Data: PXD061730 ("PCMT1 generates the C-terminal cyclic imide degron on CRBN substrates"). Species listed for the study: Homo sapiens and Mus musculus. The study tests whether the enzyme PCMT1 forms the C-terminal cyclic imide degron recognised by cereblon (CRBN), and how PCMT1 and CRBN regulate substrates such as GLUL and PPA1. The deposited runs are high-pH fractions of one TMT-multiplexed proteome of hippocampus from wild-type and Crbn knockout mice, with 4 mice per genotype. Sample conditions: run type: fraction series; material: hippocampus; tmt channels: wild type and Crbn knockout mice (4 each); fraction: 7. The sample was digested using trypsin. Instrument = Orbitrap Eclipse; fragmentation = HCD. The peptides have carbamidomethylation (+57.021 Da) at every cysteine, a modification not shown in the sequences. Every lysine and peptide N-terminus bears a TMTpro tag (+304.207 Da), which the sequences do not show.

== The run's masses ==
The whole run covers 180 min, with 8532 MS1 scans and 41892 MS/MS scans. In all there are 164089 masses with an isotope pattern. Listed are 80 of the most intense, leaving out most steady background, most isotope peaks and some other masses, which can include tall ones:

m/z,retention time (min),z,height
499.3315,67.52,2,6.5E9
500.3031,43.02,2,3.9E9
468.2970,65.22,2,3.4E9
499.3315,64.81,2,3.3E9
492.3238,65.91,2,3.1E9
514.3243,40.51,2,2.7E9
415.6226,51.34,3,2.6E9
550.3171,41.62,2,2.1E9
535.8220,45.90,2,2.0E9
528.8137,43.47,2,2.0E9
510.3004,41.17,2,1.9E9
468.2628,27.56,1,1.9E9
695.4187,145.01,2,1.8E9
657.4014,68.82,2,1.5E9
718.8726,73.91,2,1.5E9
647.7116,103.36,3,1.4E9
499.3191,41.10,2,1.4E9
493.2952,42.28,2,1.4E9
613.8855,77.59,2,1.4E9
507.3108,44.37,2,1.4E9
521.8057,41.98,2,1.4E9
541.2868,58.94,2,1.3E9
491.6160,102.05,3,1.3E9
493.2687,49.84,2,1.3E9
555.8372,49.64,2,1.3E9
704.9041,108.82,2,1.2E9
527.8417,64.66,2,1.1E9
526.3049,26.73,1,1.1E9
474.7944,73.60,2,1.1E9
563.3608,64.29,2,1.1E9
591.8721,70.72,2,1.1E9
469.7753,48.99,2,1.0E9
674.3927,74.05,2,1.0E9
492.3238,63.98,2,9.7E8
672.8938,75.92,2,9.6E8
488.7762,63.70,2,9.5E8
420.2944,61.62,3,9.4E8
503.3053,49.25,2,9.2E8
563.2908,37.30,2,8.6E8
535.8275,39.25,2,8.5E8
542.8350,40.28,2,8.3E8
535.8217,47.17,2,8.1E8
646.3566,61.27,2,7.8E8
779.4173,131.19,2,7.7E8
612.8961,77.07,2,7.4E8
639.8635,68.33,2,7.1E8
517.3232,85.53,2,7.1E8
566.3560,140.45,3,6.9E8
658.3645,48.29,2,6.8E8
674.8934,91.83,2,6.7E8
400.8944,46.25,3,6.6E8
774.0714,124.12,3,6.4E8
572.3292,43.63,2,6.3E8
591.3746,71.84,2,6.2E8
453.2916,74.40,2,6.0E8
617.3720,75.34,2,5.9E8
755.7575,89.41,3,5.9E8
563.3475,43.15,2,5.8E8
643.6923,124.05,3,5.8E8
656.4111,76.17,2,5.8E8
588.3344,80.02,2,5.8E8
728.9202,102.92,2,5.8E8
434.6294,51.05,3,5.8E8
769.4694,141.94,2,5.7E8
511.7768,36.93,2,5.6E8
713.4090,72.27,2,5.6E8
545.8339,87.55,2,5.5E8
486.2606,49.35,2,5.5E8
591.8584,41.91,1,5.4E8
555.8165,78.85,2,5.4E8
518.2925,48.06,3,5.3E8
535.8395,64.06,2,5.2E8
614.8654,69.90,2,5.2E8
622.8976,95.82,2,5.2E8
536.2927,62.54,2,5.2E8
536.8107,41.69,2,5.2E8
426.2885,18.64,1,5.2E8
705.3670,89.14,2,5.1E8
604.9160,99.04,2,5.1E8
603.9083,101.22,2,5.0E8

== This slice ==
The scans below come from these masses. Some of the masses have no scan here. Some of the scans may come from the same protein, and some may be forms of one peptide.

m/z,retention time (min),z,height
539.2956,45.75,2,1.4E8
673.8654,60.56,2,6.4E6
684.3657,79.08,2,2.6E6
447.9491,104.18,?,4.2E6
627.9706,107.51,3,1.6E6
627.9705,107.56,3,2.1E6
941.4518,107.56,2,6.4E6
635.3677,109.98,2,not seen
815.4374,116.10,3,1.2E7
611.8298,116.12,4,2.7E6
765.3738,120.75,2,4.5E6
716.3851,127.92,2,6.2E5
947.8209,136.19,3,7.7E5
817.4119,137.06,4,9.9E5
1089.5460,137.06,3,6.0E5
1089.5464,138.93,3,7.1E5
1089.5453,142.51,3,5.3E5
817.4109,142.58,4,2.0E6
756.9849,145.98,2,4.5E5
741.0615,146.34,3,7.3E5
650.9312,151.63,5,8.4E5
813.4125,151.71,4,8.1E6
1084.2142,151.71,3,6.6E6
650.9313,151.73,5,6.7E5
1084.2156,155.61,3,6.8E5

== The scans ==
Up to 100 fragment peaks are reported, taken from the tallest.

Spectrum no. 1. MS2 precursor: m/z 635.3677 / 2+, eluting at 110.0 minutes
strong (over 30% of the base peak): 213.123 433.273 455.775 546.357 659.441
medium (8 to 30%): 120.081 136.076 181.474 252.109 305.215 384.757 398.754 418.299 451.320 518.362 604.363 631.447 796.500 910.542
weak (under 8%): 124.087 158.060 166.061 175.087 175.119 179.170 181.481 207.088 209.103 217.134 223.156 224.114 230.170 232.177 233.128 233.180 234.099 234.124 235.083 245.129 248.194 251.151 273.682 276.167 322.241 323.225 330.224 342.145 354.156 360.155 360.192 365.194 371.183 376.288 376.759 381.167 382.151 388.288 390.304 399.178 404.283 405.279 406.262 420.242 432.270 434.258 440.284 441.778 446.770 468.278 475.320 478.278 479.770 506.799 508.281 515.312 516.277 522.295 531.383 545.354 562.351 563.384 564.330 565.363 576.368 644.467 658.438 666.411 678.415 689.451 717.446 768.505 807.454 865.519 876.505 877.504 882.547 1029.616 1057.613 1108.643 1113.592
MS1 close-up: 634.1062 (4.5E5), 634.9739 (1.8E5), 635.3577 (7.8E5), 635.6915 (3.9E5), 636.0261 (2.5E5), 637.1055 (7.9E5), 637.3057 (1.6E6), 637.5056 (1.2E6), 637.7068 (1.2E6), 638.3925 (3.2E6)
Assignments:
- immonium F, 120.081
- y2, 213.123
- int FP-CO, 217.134
- int LH-CO, 223.156
- int HN-CO, 224.114
- int FP, 245.129
- int LH, 251.151
- int HN, 252.109
- intact tag, 305.215
- y3, 360.192
- int LHN, 365.194
- b4(2+), 398.754
- int HNF, 399.178
- a1, 405.279
- b1, 433.273
- b5-H2O(2+), 446.770
- b5(2+), 455.775
- int LLHN, 478.278
- a2, 518.362
- b2, 546.357
- a3, 631.447
- b3, 659.441
- a4, 768.505
- b4, 796.500
- a5, 882.547
- b5, 910.542
- a6, 1029.616
- b6, 1057.613
Best match: QLLHNFPP
Assignment confidence: strong
Protein: Ubiquitin-like modifier-activating enzyme 1 (Uba1, Q02053) (or a close relative)

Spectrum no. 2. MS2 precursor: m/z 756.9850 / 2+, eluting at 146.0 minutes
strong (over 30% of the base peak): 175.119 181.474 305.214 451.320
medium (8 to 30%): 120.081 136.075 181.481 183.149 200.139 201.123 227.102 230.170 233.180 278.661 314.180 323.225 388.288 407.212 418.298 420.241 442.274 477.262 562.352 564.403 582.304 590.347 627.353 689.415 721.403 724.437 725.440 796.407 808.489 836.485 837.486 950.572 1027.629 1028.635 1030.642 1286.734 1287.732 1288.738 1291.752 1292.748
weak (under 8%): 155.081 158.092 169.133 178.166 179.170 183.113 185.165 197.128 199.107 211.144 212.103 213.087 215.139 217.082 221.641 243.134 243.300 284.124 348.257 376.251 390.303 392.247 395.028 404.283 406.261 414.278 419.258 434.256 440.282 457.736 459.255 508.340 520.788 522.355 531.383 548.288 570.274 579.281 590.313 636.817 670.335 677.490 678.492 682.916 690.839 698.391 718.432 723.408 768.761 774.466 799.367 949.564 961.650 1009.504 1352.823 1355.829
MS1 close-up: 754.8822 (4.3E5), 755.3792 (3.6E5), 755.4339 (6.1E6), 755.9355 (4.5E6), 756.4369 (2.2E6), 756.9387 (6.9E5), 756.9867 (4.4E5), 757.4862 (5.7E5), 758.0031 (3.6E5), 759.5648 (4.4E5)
Assignments:
- immonium F, 120.081
- intact tag, 305.214
- a1, 392.247
- b1, 420.241
- y1, 451.320
- b2-H2O, 459.255
- b2, 477.262
- a3, 562.352
- y2, 564.403
- b3, 590.347
- y3, 677.490
- b4, 689.415
- a5, 808.489
- b5, 836.485
- b6, 949.564
Best match: DGIVFLLK
Assignment confidence: very strong
Protein: Vang-like protein 2 (Vangl2, Q91ZD4)

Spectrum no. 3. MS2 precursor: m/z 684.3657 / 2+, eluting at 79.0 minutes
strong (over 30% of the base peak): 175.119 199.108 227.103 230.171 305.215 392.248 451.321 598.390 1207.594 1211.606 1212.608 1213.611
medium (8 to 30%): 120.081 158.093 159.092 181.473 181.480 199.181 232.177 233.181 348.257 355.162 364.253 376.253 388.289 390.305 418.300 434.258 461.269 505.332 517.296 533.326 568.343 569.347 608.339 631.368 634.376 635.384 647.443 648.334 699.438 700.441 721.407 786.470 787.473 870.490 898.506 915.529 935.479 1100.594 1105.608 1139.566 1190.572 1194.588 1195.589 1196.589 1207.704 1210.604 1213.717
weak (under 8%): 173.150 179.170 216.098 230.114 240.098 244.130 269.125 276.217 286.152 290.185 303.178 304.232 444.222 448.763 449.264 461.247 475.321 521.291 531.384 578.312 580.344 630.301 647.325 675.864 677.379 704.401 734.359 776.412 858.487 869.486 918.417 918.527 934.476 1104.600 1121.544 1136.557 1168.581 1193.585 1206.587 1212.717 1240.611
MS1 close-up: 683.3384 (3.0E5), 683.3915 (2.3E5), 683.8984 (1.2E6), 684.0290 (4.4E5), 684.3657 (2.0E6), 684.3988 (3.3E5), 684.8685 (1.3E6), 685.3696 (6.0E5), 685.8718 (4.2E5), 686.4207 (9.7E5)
Assignments:
- y1-NH3, 158.093
- immonium W, 159.092
- y1, 175.119
- y2-NH3, 286.152
- y2, 303.178
- intact tag, 305.215
- b1, 434.258
- y4-NH3, 444.222
- y4, 461.247
- b2, 521.291
- y5-NH3, 630.301
- b3, 634.376
- y5, 647.325
- b4, 721.407
- y6, 734.359
- y8, 934.476
Best match: ESLSWGTQR
Assignment confidence: strong
Protein: Voltage-dependent N-type calcium channel subunit alpha-1B (Cacna1b, O55017)

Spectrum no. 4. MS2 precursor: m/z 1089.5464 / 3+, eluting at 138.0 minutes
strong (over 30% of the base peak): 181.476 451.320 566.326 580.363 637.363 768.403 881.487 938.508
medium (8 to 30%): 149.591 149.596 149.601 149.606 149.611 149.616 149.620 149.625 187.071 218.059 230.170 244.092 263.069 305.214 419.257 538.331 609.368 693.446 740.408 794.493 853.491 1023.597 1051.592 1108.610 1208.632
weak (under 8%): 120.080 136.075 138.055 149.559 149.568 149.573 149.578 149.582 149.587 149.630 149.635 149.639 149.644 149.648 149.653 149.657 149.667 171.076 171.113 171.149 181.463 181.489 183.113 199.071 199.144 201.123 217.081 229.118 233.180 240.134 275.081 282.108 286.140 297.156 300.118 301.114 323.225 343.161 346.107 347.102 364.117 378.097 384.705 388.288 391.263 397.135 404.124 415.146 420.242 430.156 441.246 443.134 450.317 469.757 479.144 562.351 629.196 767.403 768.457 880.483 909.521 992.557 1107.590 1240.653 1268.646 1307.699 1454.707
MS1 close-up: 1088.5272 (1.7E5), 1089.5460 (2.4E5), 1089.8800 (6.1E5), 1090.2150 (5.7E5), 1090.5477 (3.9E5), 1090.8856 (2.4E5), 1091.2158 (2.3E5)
Assignments:
- immonium F, 120.080
- int IG, 171.113
- int VV-CO, 171.149
- int VT-H2O, 183.113
- int GE, 187.071
- int TD-H2O, 199.071
- int VV, 199.144
- int VT, 201.123
- int TD, 217.081
- int GC, 218.059
- int EV, 229.118
- int GEG, 244.092
- int DM[Oxidation], 263.069
- int GCG, 275.081
- int GEV, 286.140
- int GEGG, 301.114
- intact tag, 305.214
- int GGEV, 343.161
- int TDM[Oxidation]-H2O, 346.107
- int CGE, 347.102
- int TDM[Oxidation], 364.117
- int DM[Oxidation]D, 378.097
- a1, 391.263
- int GCGE, 404.124
- b1, 419.257
- y1, 451.320
- int TDM[Oxidation]D, 479.144
- a2, 538.331
- y2-H2O, 562.351
- b2, 566.326
- y2, 580.363
- a3, 609.368
- b3, 637.363
- y3, 693.446
- a4, 740.408
- b4, 768.403
- y4, 794.493
- a5, 853.491
- b5, 881.487
- y5, 909.521
- b6, 938.508
- y6-CH4SO, 992.557
- a7, 1023.597
- b7, 1051.592
- y7-CH4SO, 1107.590
- b8, 1108.610
- y8-CH4SO, 1208.632
- a9, 1240.653
- b9, 1268.646
- y9-CH4SO, 1307.699
- b11, 1454.707
Best match: NFAMIGLGCGEGGEVVVTDM[Oxidation]DTIEK
Assignment confidence: very strong
Protein: Ubiquitin-like modifier-activating enzyme 1 (Uba1, Q02053)

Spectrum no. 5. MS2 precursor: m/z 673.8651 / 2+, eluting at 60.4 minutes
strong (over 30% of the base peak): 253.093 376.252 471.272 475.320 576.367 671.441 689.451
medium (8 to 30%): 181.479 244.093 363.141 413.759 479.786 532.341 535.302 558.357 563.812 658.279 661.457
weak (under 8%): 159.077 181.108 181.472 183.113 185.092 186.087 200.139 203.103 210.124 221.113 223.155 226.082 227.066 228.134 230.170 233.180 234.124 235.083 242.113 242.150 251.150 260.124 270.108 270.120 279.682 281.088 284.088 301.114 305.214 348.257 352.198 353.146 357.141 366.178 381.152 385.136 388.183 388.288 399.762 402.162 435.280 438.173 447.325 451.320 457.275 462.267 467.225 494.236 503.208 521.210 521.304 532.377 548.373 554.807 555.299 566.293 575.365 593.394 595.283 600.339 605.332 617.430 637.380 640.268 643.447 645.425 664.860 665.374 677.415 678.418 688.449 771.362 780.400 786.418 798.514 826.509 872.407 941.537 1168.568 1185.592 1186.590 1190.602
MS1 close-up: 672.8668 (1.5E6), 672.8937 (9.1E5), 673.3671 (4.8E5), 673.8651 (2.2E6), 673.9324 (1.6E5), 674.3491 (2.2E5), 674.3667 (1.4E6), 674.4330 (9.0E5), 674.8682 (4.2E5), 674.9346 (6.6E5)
Assignments:
- int GT, 159.077
- int QG, 186.087
- y2-H2O, 203.103
- y2, 221.113
- int LH-CO, 223.155
- int DQ, 244.093
- int LH, 251.150
- int HD, 253.093
- y3-H2O, 260.124
- int DQG, 301.114
- intact tag, 305.214
- a1, 348.257
- int TLH, 352.198
- int LHD, 366.178
- b1, 376.252
- int HDQ, 381.152
- y4-H2O, 388.183
- int DQGT, 402.162
- b5(2+), 413.759
- int HDQG, 438.173
- a2, 447.325
- b6-H2O(2+), 462.267
- int TLHD, 467.225
- b6(2+), 471.272
- b2, 475.320
- int LHDQ, 494.236
- y5-H2O, 503.208
- b7(2+), 535.302
- a3, 548.373
- b8-H2O(2+), 554.807
- b8-NH3(2+), 555.299
- b3-H2O, 558.357
- b8(2+), 563.812
- b3, 576.367
- b9-H2O(2+), 605.332
- y6-H2O, 640.268
- y6, 658.279
- a4, 661.457
- p-H2O(2+), 664.860
- b4-H2O, 671.441
- b4, 689.451
- y7, 771.362
- a5, 798.514
- b5, 826.509
- y8, 872.407
- b6, 941.537
Best match: AVTLHDQGTT
Assignment confidence: very strong
Protein: Ubiquitin-like modifier-activating enzyme 1 (Uba1, Q02053)

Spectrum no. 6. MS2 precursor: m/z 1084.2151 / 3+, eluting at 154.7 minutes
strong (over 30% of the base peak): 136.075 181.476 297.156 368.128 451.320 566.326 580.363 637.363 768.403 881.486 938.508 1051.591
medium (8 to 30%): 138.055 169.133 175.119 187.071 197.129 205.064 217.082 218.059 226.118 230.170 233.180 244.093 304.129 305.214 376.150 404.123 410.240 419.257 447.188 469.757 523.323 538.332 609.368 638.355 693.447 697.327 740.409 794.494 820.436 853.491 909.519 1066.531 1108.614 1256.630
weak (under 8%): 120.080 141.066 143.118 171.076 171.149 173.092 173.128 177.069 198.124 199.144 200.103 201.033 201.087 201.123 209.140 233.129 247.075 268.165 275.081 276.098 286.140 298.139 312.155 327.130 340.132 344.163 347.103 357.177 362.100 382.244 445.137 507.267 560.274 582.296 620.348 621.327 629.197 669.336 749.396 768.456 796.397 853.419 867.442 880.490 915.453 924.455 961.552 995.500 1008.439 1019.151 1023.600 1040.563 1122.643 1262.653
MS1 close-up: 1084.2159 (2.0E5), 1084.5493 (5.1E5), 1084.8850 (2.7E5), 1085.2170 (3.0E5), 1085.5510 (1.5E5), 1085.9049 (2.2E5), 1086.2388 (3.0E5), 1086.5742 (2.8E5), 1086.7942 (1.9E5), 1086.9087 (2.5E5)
Against scan 4, the neutral mass is about 15.99 Da lighter. The peaks in common include scan 4's b6, b7, b8, y1, y2, y3, y4 and y5.
Assignments:
- immonium F, 120.080
- int GEG, 244.093
- int GCG, 275.081
- int GEV, 286.140
- intact tag, 305.214
- int CGE, 347.103
- int DMD, 362.100
- int GCGE, 404.123
- b1, 419.257
- int VTDM, 447.188
- y1, 451.320
- a2, 538.332
- b2, 566.326
- y2, 580.363
- a3, 609.368
- b3, 637.363
- y3, 693.447
- a4, 740.409
- b4, 768.403
- y4, 794.494
- a5, 853.491
- b5, 881.486
- y5, 909.519
- b6, 938.508
- a7, 1023.600
- y6, 1040.563
- b7, 1051.591
- b8, 1108.614
- y8, 1256.630
Best match: NFAMIGLGCGEGGEVVVTDMDTIEK
Assignment confidence: very strong
Protein: Ubiquitin-like modifier-activating enzyme 1 (Uba1, Q02053)

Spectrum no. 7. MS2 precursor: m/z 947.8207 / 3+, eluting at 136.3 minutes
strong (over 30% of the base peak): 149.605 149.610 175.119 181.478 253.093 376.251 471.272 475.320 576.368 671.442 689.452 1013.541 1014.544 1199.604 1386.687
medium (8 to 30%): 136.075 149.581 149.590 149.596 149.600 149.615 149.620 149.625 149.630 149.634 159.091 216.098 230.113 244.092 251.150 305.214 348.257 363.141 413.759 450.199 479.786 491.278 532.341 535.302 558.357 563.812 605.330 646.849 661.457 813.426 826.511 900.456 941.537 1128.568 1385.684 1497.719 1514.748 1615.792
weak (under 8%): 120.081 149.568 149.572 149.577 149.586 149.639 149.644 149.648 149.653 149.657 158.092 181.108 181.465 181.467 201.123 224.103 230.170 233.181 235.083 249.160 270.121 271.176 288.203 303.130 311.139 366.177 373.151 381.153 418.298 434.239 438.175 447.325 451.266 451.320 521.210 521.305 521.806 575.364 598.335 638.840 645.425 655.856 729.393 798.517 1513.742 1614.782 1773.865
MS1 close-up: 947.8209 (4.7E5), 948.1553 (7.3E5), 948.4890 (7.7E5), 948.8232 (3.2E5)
Compared with scan 5, this peptide measures about 1494.72 Da heavier. The peaks in common include scan 5's b3, b4, b5, b5(2+), b6, b6(2+), b7(2+) and b8(2+).
Assignments:
- immonium F, 120.081
- immonium Y, 136.075
- y1-NH3, 158.092
- immonium W, 159.091
- y1, 175.119
- int VT, 201.123
- int SQ, 216.098
- int TQ, 230.113
- int DQ, 244.092
- int LH, 251.150
- int HD, 253.093
- y2-NH3, 271.176
- y2, 288.203
- int SSQ, 303.130
- intact tag, 305.214
- int FY, 311.139
- a1, 348.257
- int LHD, 366.177
- int WAD, 373.151
- b1, 376.251
- int HDQ, 381.153
- b5(2+), 413.759
- y3-NH3, 434.239
- int HDQG, 438.175
- a2, 447.325
- int SSQF, 450.199
- y3, 451.266
- b6(2+), 471.272
- b2, 475.320
- b7(2+), 535.302
- b3-H2O, 558.357
- b8(2+), 563.812
- b3, 576.368
- y4, 598.335
- b9-H2O(2+), 605.330
- b10-H2O(2+), 655.856
- a4, 661.457
- b4-H2O, 671.442
- b4, 689.452
- a5, 798.517
- y6, 813.426
- b5, 826.511
- y7, 900.456
- b6, 941.537
- y8, 1013.541
- y8 M+1, 1014.544
- y9, 1128.568
- y10, 1199.604
- y11, 1385.684
- y11 M+1, 1386.687
- y12, 1513.742
- y12 M+1, 1514.748
- y13, 1614.782
- y13 M+1, 1615.792
Best match: AVTLHDQGTTQWADLSSQFYLR
Assignment confidence: very strong
Protein: Ubiquitin-like modifier-activating enzyme 1 (Uba1, Q02053)

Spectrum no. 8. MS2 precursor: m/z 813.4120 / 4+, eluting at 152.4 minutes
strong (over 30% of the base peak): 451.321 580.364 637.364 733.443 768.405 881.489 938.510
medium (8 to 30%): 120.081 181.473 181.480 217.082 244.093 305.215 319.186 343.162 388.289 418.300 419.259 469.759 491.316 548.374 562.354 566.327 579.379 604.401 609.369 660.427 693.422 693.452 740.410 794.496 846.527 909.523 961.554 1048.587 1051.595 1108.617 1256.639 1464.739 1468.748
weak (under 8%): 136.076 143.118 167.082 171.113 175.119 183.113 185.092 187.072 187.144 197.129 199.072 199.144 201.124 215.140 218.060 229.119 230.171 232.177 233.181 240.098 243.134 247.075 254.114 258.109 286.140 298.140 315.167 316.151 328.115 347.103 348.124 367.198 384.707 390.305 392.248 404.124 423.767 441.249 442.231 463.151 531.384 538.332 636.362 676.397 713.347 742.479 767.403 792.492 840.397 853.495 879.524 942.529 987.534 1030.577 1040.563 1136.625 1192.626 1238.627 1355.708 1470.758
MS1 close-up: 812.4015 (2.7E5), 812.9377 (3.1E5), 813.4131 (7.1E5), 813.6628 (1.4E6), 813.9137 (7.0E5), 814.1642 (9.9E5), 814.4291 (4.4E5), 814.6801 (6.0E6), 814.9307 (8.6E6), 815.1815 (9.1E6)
The same neutral mass as scan 6, at another charge, but 2 min earlier. Shared peaks include that scan's b8, y1, y2, y3, y4, y5, y6 and y8.
Assignments:
- immonium F, 120.081
- int IG-CO, 143.118
- int IG, 171.113
- int VT-H2O, 183.113
- int GE, 187.072
- int TI-CO, 187.144
- int TI-H2O, 197.129
- int TD-H2O, 199.072
- int VV, 199.144
- int VT, 201.124
- int TI, 215.140
- int TD, 217.082
- int GC, 218.060
- int EV, 229.119
- int IE, 243.134
- int GEG, 244.093
- int DM, 247.075
- int GEV, 286.140
- int VTD-H2O, 298.140
- intact tag, 305.215
- int VTD, 316.151
- int GGEV, 343.162
- int CGE, 347.103
- int TDM, 348.124
- int GCGE, 404.124
- b1, 419.259
- y1, 451.321
- int TDMD, 463.151
- a2, 538.332
- y2-H2O, 562.354
- b2, 566.327
- y2, 580.364
- a3, 609.369
- b3, 637.364
- y3, 693.452
- a4, 740.410
- b4, 768.405
- y4, 794.496
- a5, 853.495
- b5, 881.489
- y5, 909.523
- b6, 938.510
- y6, 1040.563
- b7, 1051.595
- b8, 1108.617
- y8-H2O, 1238.627
- y8, 1256.639
- y9, 1355.708
Best match: NFAMIGLGCGEGGEVVVTDMDTIEK
Assignment confidence: very strong
Protein: Ubiquitin-like modifier-activating enzyme 1 (Uba1, Q02053)

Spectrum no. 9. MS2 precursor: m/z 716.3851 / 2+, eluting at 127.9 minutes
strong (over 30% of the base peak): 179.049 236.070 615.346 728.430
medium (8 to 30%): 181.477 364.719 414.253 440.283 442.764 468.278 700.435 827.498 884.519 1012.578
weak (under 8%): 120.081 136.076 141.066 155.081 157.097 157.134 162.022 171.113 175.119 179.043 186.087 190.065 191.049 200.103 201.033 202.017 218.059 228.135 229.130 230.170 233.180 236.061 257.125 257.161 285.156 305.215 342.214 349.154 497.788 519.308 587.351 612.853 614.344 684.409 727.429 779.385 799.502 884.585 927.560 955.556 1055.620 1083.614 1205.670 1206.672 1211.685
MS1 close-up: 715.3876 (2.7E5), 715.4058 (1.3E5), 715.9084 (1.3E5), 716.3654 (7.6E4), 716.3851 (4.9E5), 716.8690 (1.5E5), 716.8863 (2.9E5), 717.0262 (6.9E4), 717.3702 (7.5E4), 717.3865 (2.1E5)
Assignments:
- immonium F, 120.081
- immonium Y, 136.076
- int VG, 157.097
- int IG, 171.113
- y1, 179.049
- int GAG, 186.087
- int AGA, 200.103
- y2-H2O, 218.059
- int VGA, 228.135
- y2, 236.070
- int GAGA, 257.125
- int VGAG, 285.156
- intact tag, 305.215
- y3, 349.154
- a1, 440.283
- b1, 468.278
- a2, 587.351
- b2, 615.346
- a3, 700.435
- b3, 728.430
- a4, 799.502
- b4, 827.498
- b5, 884.519
- a6, 927.560
- b6, 955.556
- b7, 1012.578
- a8, 1055.620
- b8, 1083.614
Best match: YFLVGAGAIGC
Assignment confidence: very strong
Protein: Ubiquitin-like modifier-activating enzyme 1 (Uba1, Q02053) (or a close relative)

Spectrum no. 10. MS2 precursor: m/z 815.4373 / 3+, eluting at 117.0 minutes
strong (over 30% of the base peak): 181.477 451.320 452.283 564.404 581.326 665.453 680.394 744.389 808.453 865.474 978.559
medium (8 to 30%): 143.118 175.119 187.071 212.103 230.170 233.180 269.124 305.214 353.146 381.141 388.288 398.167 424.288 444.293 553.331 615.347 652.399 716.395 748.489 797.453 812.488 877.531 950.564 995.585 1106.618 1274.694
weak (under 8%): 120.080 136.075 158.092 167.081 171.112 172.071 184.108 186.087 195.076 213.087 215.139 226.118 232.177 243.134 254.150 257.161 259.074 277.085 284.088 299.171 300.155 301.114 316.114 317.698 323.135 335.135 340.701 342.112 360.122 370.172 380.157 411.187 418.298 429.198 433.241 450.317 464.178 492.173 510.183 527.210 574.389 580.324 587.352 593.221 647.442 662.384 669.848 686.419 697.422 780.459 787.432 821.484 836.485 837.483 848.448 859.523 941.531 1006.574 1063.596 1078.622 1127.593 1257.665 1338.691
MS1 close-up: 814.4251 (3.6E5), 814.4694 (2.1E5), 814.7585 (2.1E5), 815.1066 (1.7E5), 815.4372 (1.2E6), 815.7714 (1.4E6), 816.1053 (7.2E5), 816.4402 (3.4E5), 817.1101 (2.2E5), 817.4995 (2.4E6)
Assignments:
- immonium F, 120.080
- int GL-CO, 143.118
- int QG-CO, 158.092
- int GL, 171.112
- int NG, 172.071
- int PN-CO, 184.108
- int QG, 186.087
- int GE, 187.071
- int PN, 212.103
- int TL, 215.139
- int QP, 226.118
- int EM[Oxidation]-H2O, 259.074
- int PNG, 269.124
- int EM[Oxidation], 277.085
- int QGL, 299.171
- int NGE, 301.114
- intact tag, 305.214
- int GEE, 316.114
- int PNGE, 398.167
- a1, 424.288
- y1, 451.320
- b1, 452.283
- int PNGEE, 527.210
- a2, 553.331
- y2, 564.404
- b2, 581.326
- y3-H2O, 647.442
- a3, 652.399
- b3-H2O, 662.384
- y3, 665.453
- y9(2+), 669.848
- b3, 680.394
- y4-CH4SO, 748.489
- a4, 780.459
- b4, 808.453
- y4, 812.488
- a5, 837.483
- b5-NH3, 848.448
- b5, 865.474
- y5-CH4SO, 877.531
- y5, 941.531
- a6, 950.564
- b6, 978.559
- y6-CH4SO, 1006.574
- y7-CH4SO, 1063.596
- a7, 1078.622
- b7, 1106.618
- y7, 1127.593
- y9-CH4SO, 1274.694
- y9, 1338.691
Best match: FEVQGLQPNGEEM[Oxidation]TLK
Assignment confidence: very strong
Protein: Ubiquitin-like modifier-activating enzyme 1 (Uba1, Q02053)

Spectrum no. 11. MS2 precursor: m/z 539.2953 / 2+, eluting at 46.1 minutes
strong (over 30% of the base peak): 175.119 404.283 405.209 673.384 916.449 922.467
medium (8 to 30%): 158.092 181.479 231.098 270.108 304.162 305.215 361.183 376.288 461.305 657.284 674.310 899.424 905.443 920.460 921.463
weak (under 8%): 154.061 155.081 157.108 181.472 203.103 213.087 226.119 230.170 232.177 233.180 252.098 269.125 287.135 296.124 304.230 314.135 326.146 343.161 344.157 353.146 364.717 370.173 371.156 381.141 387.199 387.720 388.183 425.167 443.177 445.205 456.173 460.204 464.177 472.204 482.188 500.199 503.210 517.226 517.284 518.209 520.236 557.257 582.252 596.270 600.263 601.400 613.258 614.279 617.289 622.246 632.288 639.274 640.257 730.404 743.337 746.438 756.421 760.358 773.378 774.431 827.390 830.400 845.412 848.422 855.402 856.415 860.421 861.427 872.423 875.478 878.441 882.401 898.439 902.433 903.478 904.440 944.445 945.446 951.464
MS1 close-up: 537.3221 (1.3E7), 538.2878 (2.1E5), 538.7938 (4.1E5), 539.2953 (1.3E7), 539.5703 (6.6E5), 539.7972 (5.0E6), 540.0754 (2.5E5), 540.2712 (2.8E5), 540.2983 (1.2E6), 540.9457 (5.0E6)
Assignments:
- int GP, 155.081
- y1-H2O, 157.108
- y1-NH3, 158.092
- y1, 175.119
- int TE-CO, 203.103
- int PD, 213.087
- int TE, 231.098
- int GPD, 270.108
- y2-NH3, 287.135
- int PDT-H2O, 296.124
- y2, 304.162
- intact tag, 305.215
- int PDT, 314.135
- int GPDT, 371.156
- a1, 376.288
- y3-H2O, 387.199
- y3-NH3, 388.183
- b1, 404.283
- y3, 405.209
- int PDTE, 443.177
- b2, 461.305
- y4-NH3, 503.210
- y4, 520.236
- y5-NH3, 600.263
- y5, 617.289
- y6-NH3, 657.284
- b4, 673.384
- y6, 674.310
- a5, 746.438
- b5-H2O, 756.421
- b5, 774.431
- a6, 875.478
- b6, 903.478
Best match: VGPDTER
Assignment confidence: very strong
Protein: Ubiquitin-like modifier-activating enzyme 1 (Uba1, Q02053)

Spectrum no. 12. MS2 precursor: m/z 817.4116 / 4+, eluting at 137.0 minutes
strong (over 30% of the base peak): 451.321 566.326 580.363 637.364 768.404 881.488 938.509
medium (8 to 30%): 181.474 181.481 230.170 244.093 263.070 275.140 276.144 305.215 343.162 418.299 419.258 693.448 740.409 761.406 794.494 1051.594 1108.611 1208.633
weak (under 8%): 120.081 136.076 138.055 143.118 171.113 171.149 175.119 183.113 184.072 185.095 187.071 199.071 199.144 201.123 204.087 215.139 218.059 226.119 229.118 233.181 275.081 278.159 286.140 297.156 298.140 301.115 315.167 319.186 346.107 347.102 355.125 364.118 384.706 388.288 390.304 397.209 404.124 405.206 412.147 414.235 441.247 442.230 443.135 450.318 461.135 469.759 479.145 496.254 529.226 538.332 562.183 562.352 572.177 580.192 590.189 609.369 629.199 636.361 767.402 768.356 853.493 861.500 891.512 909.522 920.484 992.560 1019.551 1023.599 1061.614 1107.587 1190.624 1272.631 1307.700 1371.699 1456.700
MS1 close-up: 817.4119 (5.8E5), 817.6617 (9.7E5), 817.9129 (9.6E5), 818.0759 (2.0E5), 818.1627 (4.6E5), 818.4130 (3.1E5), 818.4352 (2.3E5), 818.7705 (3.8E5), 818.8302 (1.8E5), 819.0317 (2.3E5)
The same neutral mass as scan 4, at another charge. Recurring here: that scan's b6, b7, b8, y1, y2, y3, y4 and y5.
Assignments:
- immonium F, 120.081
- int IG-CO, 143.118
- int IG, 171.113
- int VV-CO, 171.149
- int VT-H2O, 183.113
- int GE, 187.071
- int VV, 199.144
- int VT, 201.123
- int TI, 215.139
- int GC, 218.059
- int EV, 229.118
- int GEG, 244.093
- int DM[Oxidation], 263.070
- int GCG, 275.081
- int GEV, 286.140
- int GEGG, 301.115
- intact tag, 305.215
- int GGEV, 343.162
- int TDM[Oxidation]-H2O, 346.107
- int CGE, 347.102
- int TDM[Oxidation], 364.118
- int GCGE, 404.124
- b1, 419.258
- y1, 451.321
- int TDM[Oxidation]D, 479.145
- a2, 538.332
- y2-H2O, 562.352
- b2, 566.326
- y2, 580.363
- a3, 609.369
- b3, 637.364
- y3, 693.448
- a4, 740.409
- b4, 768.404
- y4, 794.494
- a5, 853.493
- b5, 881.488
- y5-H2O, 891.512
- y5, 909.522
- b6, 938.509
- y6-CH4SO, 992.560
- a7, 1023.599
- b7, 1051.594
- y7-CH4SO, 1107.587
- b8, 1108.611
- y8-CH4SO, 1208.633
- y8, 1272.631
- y9-CH4SO, 1307.700
- y9, 1371.699
Best match: NFAMIGLGCGEGGEVVVTDM[Oxidation]DTIEK
Assignment confidence: very strong
Protein: Ubiquitin-like modifier-activating enzyme 1 (Uba1, Q02053)

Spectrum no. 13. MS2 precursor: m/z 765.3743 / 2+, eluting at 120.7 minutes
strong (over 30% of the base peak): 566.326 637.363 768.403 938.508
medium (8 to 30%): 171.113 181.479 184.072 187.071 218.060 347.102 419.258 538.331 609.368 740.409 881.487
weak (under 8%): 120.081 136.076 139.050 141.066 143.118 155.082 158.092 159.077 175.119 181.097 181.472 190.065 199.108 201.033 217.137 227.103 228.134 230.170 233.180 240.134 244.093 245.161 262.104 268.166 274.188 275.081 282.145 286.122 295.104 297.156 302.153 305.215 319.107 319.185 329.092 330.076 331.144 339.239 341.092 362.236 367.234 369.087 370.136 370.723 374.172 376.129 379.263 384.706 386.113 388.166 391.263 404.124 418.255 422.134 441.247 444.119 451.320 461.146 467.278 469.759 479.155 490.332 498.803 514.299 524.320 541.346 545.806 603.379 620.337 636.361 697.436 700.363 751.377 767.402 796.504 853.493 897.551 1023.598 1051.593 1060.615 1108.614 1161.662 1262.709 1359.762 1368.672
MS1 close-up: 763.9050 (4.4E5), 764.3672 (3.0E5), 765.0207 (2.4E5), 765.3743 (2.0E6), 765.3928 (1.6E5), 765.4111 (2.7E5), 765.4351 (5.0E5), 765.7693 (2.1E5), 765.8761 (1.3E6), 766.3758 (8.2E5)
Relative to scan 8, this peptide measures about 1720.88 Da lighter. Shared peaks include scan 8's b1, b2, b3, b4, b5, b6, b7 and b8.
Assignments:
- immonium F, 120.081
- int IG-CO, 143.118
- int IG, 171.113
- y2-H2O, 187.071
- int GC-CO, 190.065
- int GC, 218.060
- int GLG, 228.134
- y3-H2O, 244.093
- y3, 262.104
- int GCG, 275.081
- int MIG, 302.153
- intact tag, 305.215
- int CGE-H2O, 329.092
- int LGC, 331.144
- int CGE, 347.102
- int GLGC, 388.166
- a1, 391.263
- y4-H2O, 404.124
- b1, 419.258
- y4, 422.134
- y5-H2O, 461.146
- y5, 479.155
- a2, 538.331
- b2, 566.326
- a3, 609.368
- b3-NH3, 620.337
- b3, 637.363
- a4, 740.409
- b4-NH3, 751.377
- b4, 768.403
- a5, 853.493
- b5, 881.487
- b6, 938.508
- a7, 1023.598
- b7, 1051.593
- b8, 1108.614
Best match: NFAMIGLGCGEG
Assignment confidence: very strong
Protein: Ubiquitin-like modifier-activating enzyme 1 (Uba1, Q02053)

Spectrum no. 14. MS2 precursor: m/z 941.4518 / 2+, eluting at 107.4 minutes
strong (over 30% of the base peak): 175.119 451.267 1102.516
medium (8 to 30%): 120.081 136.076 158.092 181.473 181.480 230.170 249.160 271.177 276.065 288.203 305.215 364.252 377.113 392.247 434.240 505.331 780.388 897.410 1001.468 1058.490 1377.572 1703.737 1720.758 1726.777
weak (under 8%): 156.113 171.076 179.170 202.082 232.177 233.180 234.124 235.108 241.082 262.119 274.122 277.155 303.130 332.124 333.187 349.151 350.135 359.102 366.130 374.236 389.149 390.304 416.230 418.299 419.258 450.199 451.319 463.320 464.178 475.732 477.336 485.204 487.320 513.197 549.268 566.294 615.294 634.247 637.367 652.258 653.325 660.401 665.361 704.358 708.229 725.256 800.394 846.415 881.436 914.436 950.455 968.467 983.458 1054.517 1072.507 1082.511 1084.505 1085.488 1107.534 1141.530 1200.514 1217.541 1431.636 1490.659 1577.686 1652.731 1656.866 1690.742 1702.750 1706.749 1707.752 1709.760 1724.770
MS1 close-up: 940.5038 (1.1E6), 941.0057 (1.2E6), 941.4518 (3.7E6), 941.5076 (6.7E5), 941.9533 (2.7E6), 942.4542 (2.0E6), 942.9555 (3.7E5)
Assignments:
- immonium F, 120.081
- immonium Y, 136.076
- y1-NH3, 158.092
- y1, 175.119
- int SN, 202.082
- int NF-CO, 234.124
- int FS, 235.108
- int YI-CO, 249.160
- int NF, 262.119
- y2-NH3, 271.177
- int IC, 274.122
- int CD, 276.065
- int YI, 277.155
- y2, 288.203
- int TSN, 303.130
- intact tag, 305.215
- int FSD-H2O, 332.124
- int SNF, 349.151
- int FSD, 350.135
- int CDT-H2O, 359.102
- a1, 364.252
- int SDY, 366.130
- int CDT, 377.113
- int ICD, 389.149
- b1, 392.247
- y3-NH3, 434.240
- int TSNF, 450.199
- y3, 451.267
- int NFSD, 464.178
- a2, 477.336
- b2-H2O, 487.320
- b2, 505.331
- int FSDY, 513.197
- y4-NH3, 549.268
- y4, 566.294
- a3, 637.367
- y5, 653.325
- b3, 665.361
- b4, 780.388
- y6, 800.394
- b5, 881.436
- y7-NH3, 897.410
- y7, 914.436
- b6-H2O, 950.455
- b6, 968.467
- y8-H2O, 983.458
- y8, 1001.468
- a7, 1054.517
- b7, 1082.511
- y9-H2O, 1084.505
- y9-NH3, 1085.488
- y9, 1102.516
- y10-NH3, 1200.514
- y10, 1217.541
- y11, 1377.572
- b10, 1431.636
- y12, 1490.659
- b11-NH3, 1577.686
Best match: SICDTSNFSDYIR
Assignment confidence: very strong
Protein: Ubiquitin-like modifier-activating enzyme 1 (Uba1, Q02053)

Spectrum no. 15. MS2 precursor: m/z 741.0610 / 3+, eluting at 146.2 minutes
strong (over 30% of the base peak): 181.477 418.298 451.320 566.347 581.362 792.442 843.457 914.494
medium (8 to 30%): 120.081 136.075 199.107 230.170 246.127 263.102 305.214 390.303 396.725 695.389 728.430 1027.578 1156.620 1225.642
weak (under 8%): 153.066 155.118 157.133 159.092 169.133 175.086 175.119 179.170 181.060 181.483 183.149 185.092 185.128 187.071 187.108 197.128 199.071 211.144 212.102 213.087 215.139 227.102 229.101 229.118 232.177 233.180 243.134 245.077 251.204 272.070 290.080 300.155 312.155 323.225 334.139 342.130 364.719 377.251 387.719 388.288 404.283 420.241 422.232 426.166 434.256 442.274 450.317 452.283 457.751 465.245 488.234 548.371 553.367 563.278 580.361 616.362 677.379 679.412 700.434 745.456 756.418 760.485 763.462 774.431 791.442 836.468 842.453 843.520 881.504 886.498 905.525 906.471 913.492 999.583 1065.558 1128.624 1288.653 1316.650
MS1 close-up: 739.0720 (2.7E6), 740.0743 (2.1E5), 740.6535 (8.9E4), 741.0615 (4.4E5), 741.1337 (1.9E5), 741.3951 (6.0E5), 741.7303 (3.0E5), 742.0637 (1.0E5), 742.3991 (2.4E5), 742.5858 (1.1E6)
Assignments:
- immonium F, 120.081
- immonium Y, 136.075
- int AL-CO, 157.133
- int LP-CO, 183.149
- int AL, 185.128
- int DA, 187.071
- int PE-CO, 199.107
- int LP, 211.144
- int LE-CO, 215.139
- int PE, 227.102
- int LE, 243.134
- int ED, 245.077
- int FD, 263.102
- int EC-H2O, 272.070
- int EC, 290.080
- int DAL, 300.155
- intact tag, 305.214
- int FDA, 334.139
- int PED, 342.130
- y4-H2O(2+), 387.719
- a1, 390.303
- y4(2+), 396.725
- b1, 418.298
- int YFD, 426.166
- y1, 451.320
- a2, 553.367
- y2, 566.347
- b2, 581.362
- y3-H2O, 677.379
- y3, 695.389
- a3, 700.434
- b3, 728.430
- y4-H2O, 774.431
- y4, 792.442
- b4, 843.457
- a5, 886.498
- y5, 905.525
- b5, 914.494
- a6, 999.583
- b6, 1027.578
- y6, 1065.558
- a7, 1128.624
- b7, 1156.620
- a8, 1288.653
- b8, 1316.650
Best match: LYFDALECLPEDK
Assignment confidence: very strong
Protein: Ubiquitin-like modifier-activating enzyme 1 (Uba1, Q02053)

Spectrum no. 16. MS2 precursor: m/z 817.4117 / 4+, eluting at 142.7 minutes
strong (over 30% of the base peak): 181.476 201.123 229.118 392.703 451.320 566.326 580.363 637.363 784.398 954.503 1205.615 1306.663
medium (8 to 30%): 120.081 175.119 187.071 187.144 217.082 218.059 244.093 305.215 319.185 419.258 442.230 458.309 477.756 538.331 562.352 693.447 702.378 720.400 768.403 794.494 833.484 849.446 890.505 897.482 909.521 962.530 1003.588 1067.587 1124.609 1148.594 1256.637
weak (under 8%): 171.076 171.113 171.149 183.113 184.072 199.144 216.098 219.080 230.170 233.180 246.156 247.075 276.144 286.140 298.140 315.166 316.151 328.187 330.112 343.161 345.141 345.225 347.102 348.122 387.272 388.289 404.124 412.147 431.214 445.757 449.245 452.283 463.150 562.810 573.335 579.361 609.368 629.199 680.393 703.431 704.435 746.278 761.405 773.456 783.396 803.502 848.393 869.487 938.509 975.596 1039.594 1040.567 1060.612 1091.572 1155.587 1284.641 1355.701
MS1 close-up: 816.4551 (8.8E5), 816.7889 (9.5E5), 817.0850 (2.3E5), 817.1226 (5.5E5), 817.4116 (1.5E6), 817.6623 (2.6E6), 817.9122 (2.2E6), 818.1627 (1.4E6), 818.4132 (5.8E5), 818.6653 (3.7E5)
Same neutral mass as scan 4, in a different charge state, but 5 min later. A modification may sit on another residue here, which would move the fragments between the two sites. Recurring here: scan 4's b1, b2, b3, y1, y2, y3, y4 and y5.
Assignments:
- immonium F, 120.081
- int IG, 171.113
- int VV-CO, 171.149
- int VT-H2O, 183.113
- int GE, 187.071
- int VV, 199.144
- int VT, 201.123
- int TD, 217.082
- int GC, 218.059
- int AM[Oxidation], 219.080
- int EV, 229.118
- int GEG, 244.093
- int DM, 247.075
- int GEV, 286.140
- int VTD-H2O, 298.140
- intact tag, 305.215
- int VTD, 316.151
- int EVV, 328.187
- int TDM-H2O, 330.112
- int GGEV, 343.161
- int CGE, 347.102
- int TDM, 348.122
- int GCGE, 404.124
- b1, 419.258
- y1, 451.320
- int TDMD, 463.150
- a2, 538.331
- y2-H2O, 562.352
- b2, 566.326
- y2, 580.363
- a3, 609.368
- b3, 637.363
- y3, 693.447
- b4-CH4SO, 720.400
- b4, 784.398
- y4, 794.494
- b5-CH4SO, 833.484
- a5, 869.487
- b6-CH4SO, 890.505
- b5, 897.482
- y5, 909.521
- b6, 954.503
- b7-CH4SO, 1003.588
- a7, 1039.594
- y6, 1040.567
- b8-CH4SO, 1060.612
- b7, 1067.587
- b8, 1124.609
- y7, 1155.587
- y8, 1256.637
- b9, 1284.641
- y9, 1355.701
Best match: NFAM[Oxidation]IGLGCGEGGEVVVTDMDTIEK
Assignment confidence: very strong
Protein: Ubiquitin-like modifier-activating enzyme 1 (Uba1, Q02053)

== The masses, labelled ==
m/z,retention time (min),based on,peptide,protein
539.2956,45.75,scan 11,VGPDTER,Uba1
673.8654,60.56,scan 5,AVTLHDQGTT,Uba1
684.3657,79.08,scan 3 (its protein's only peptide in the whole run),ESLSWGTQR,Cacna1b (rests on one peptide)
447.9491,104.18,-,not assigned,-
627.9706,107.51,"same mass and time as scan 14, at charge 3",SICDTSNFSDYIR,Uba1
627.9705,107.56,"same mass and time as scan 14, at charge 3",SICDTSNFSDYIR,Uba1
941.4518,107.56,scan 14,SICDTSNFSDYIR,Uba1
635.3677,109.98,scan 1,QLLHNFPP,Uba1 (or a close relative)
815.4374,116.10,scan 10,FEVQGLQPNGEEM[Oxidation]TLK,Uba1
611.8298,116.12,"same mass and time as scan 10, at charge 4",FEVQGLQPNGEEM[Oxidation]TLK,Uba1
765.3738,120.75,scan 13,NFAMIGLGCGEG,Uba1
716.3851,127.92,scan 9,YFLVGAGAIGC,Uba1 (or a close relative)
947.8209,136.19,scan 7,AVTLHDQGTTQWADLSSQFYLR,Uba1
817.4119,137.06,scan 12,NFAMIGLGCGEGGEVVVTDM[Oxidation]DTIEK,Uba1
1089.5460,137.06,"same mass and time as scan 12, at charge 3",NFAMIGLGCGEGGEVVVTDM[Oxidation]DTIEK,Uba1
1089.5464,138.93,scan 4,NFAMIGLGCGEGGEVVVTDM[Oxidation]DTIEK,Uba1
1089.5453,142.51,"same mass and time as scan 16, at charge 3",NFAM[Oxidation]IGLGCGEGGEVVVTDMDTIEK,Uba1
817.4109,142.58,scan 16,NFAM[Oxidation]IGLGCGEGGEVVVTDMDTIEK,Uba1
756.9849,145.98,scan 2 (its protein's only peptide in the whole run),DGIVFLLK,Vangl2 (rests on one peptide)
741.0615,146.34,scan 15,LYFDALECLPEDK,Uba1
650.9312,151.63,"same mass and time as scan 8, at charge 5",NFAMIGLGCGEGGEVVVTDMDTIEK,Uba1
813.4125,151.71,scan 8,NFAMIGLGCGEGGEVVVTDMDTIEK,Uba1
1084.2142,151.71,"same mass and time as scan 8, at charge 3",NFAMIGLGCGEGGEVVVTDMDTIEK,Uba1
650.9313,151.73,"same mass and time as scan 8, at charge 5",NFAMIGLGCGEGGEVVVTDMDTIEK,Uba1
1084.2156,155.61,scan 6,NFAMIGLGCGEGGEVVVTDMDTIEK,Uba1

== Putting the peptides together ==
- Scans 1, 4, 5, 6, 7, 8, 9, 10, 11, 12, 13, 14, 15 and 16: 10 peptides of Ubiquitin-like modifier-activating enzyme 1 (Uba1, Q02053). These scans cover residues 98-119, 276-288, 424-436, 471-481, 486-510, 552-558, 724-731 and 958-973 of its 1058 residues. 2 of the peptides could also come from a close relative.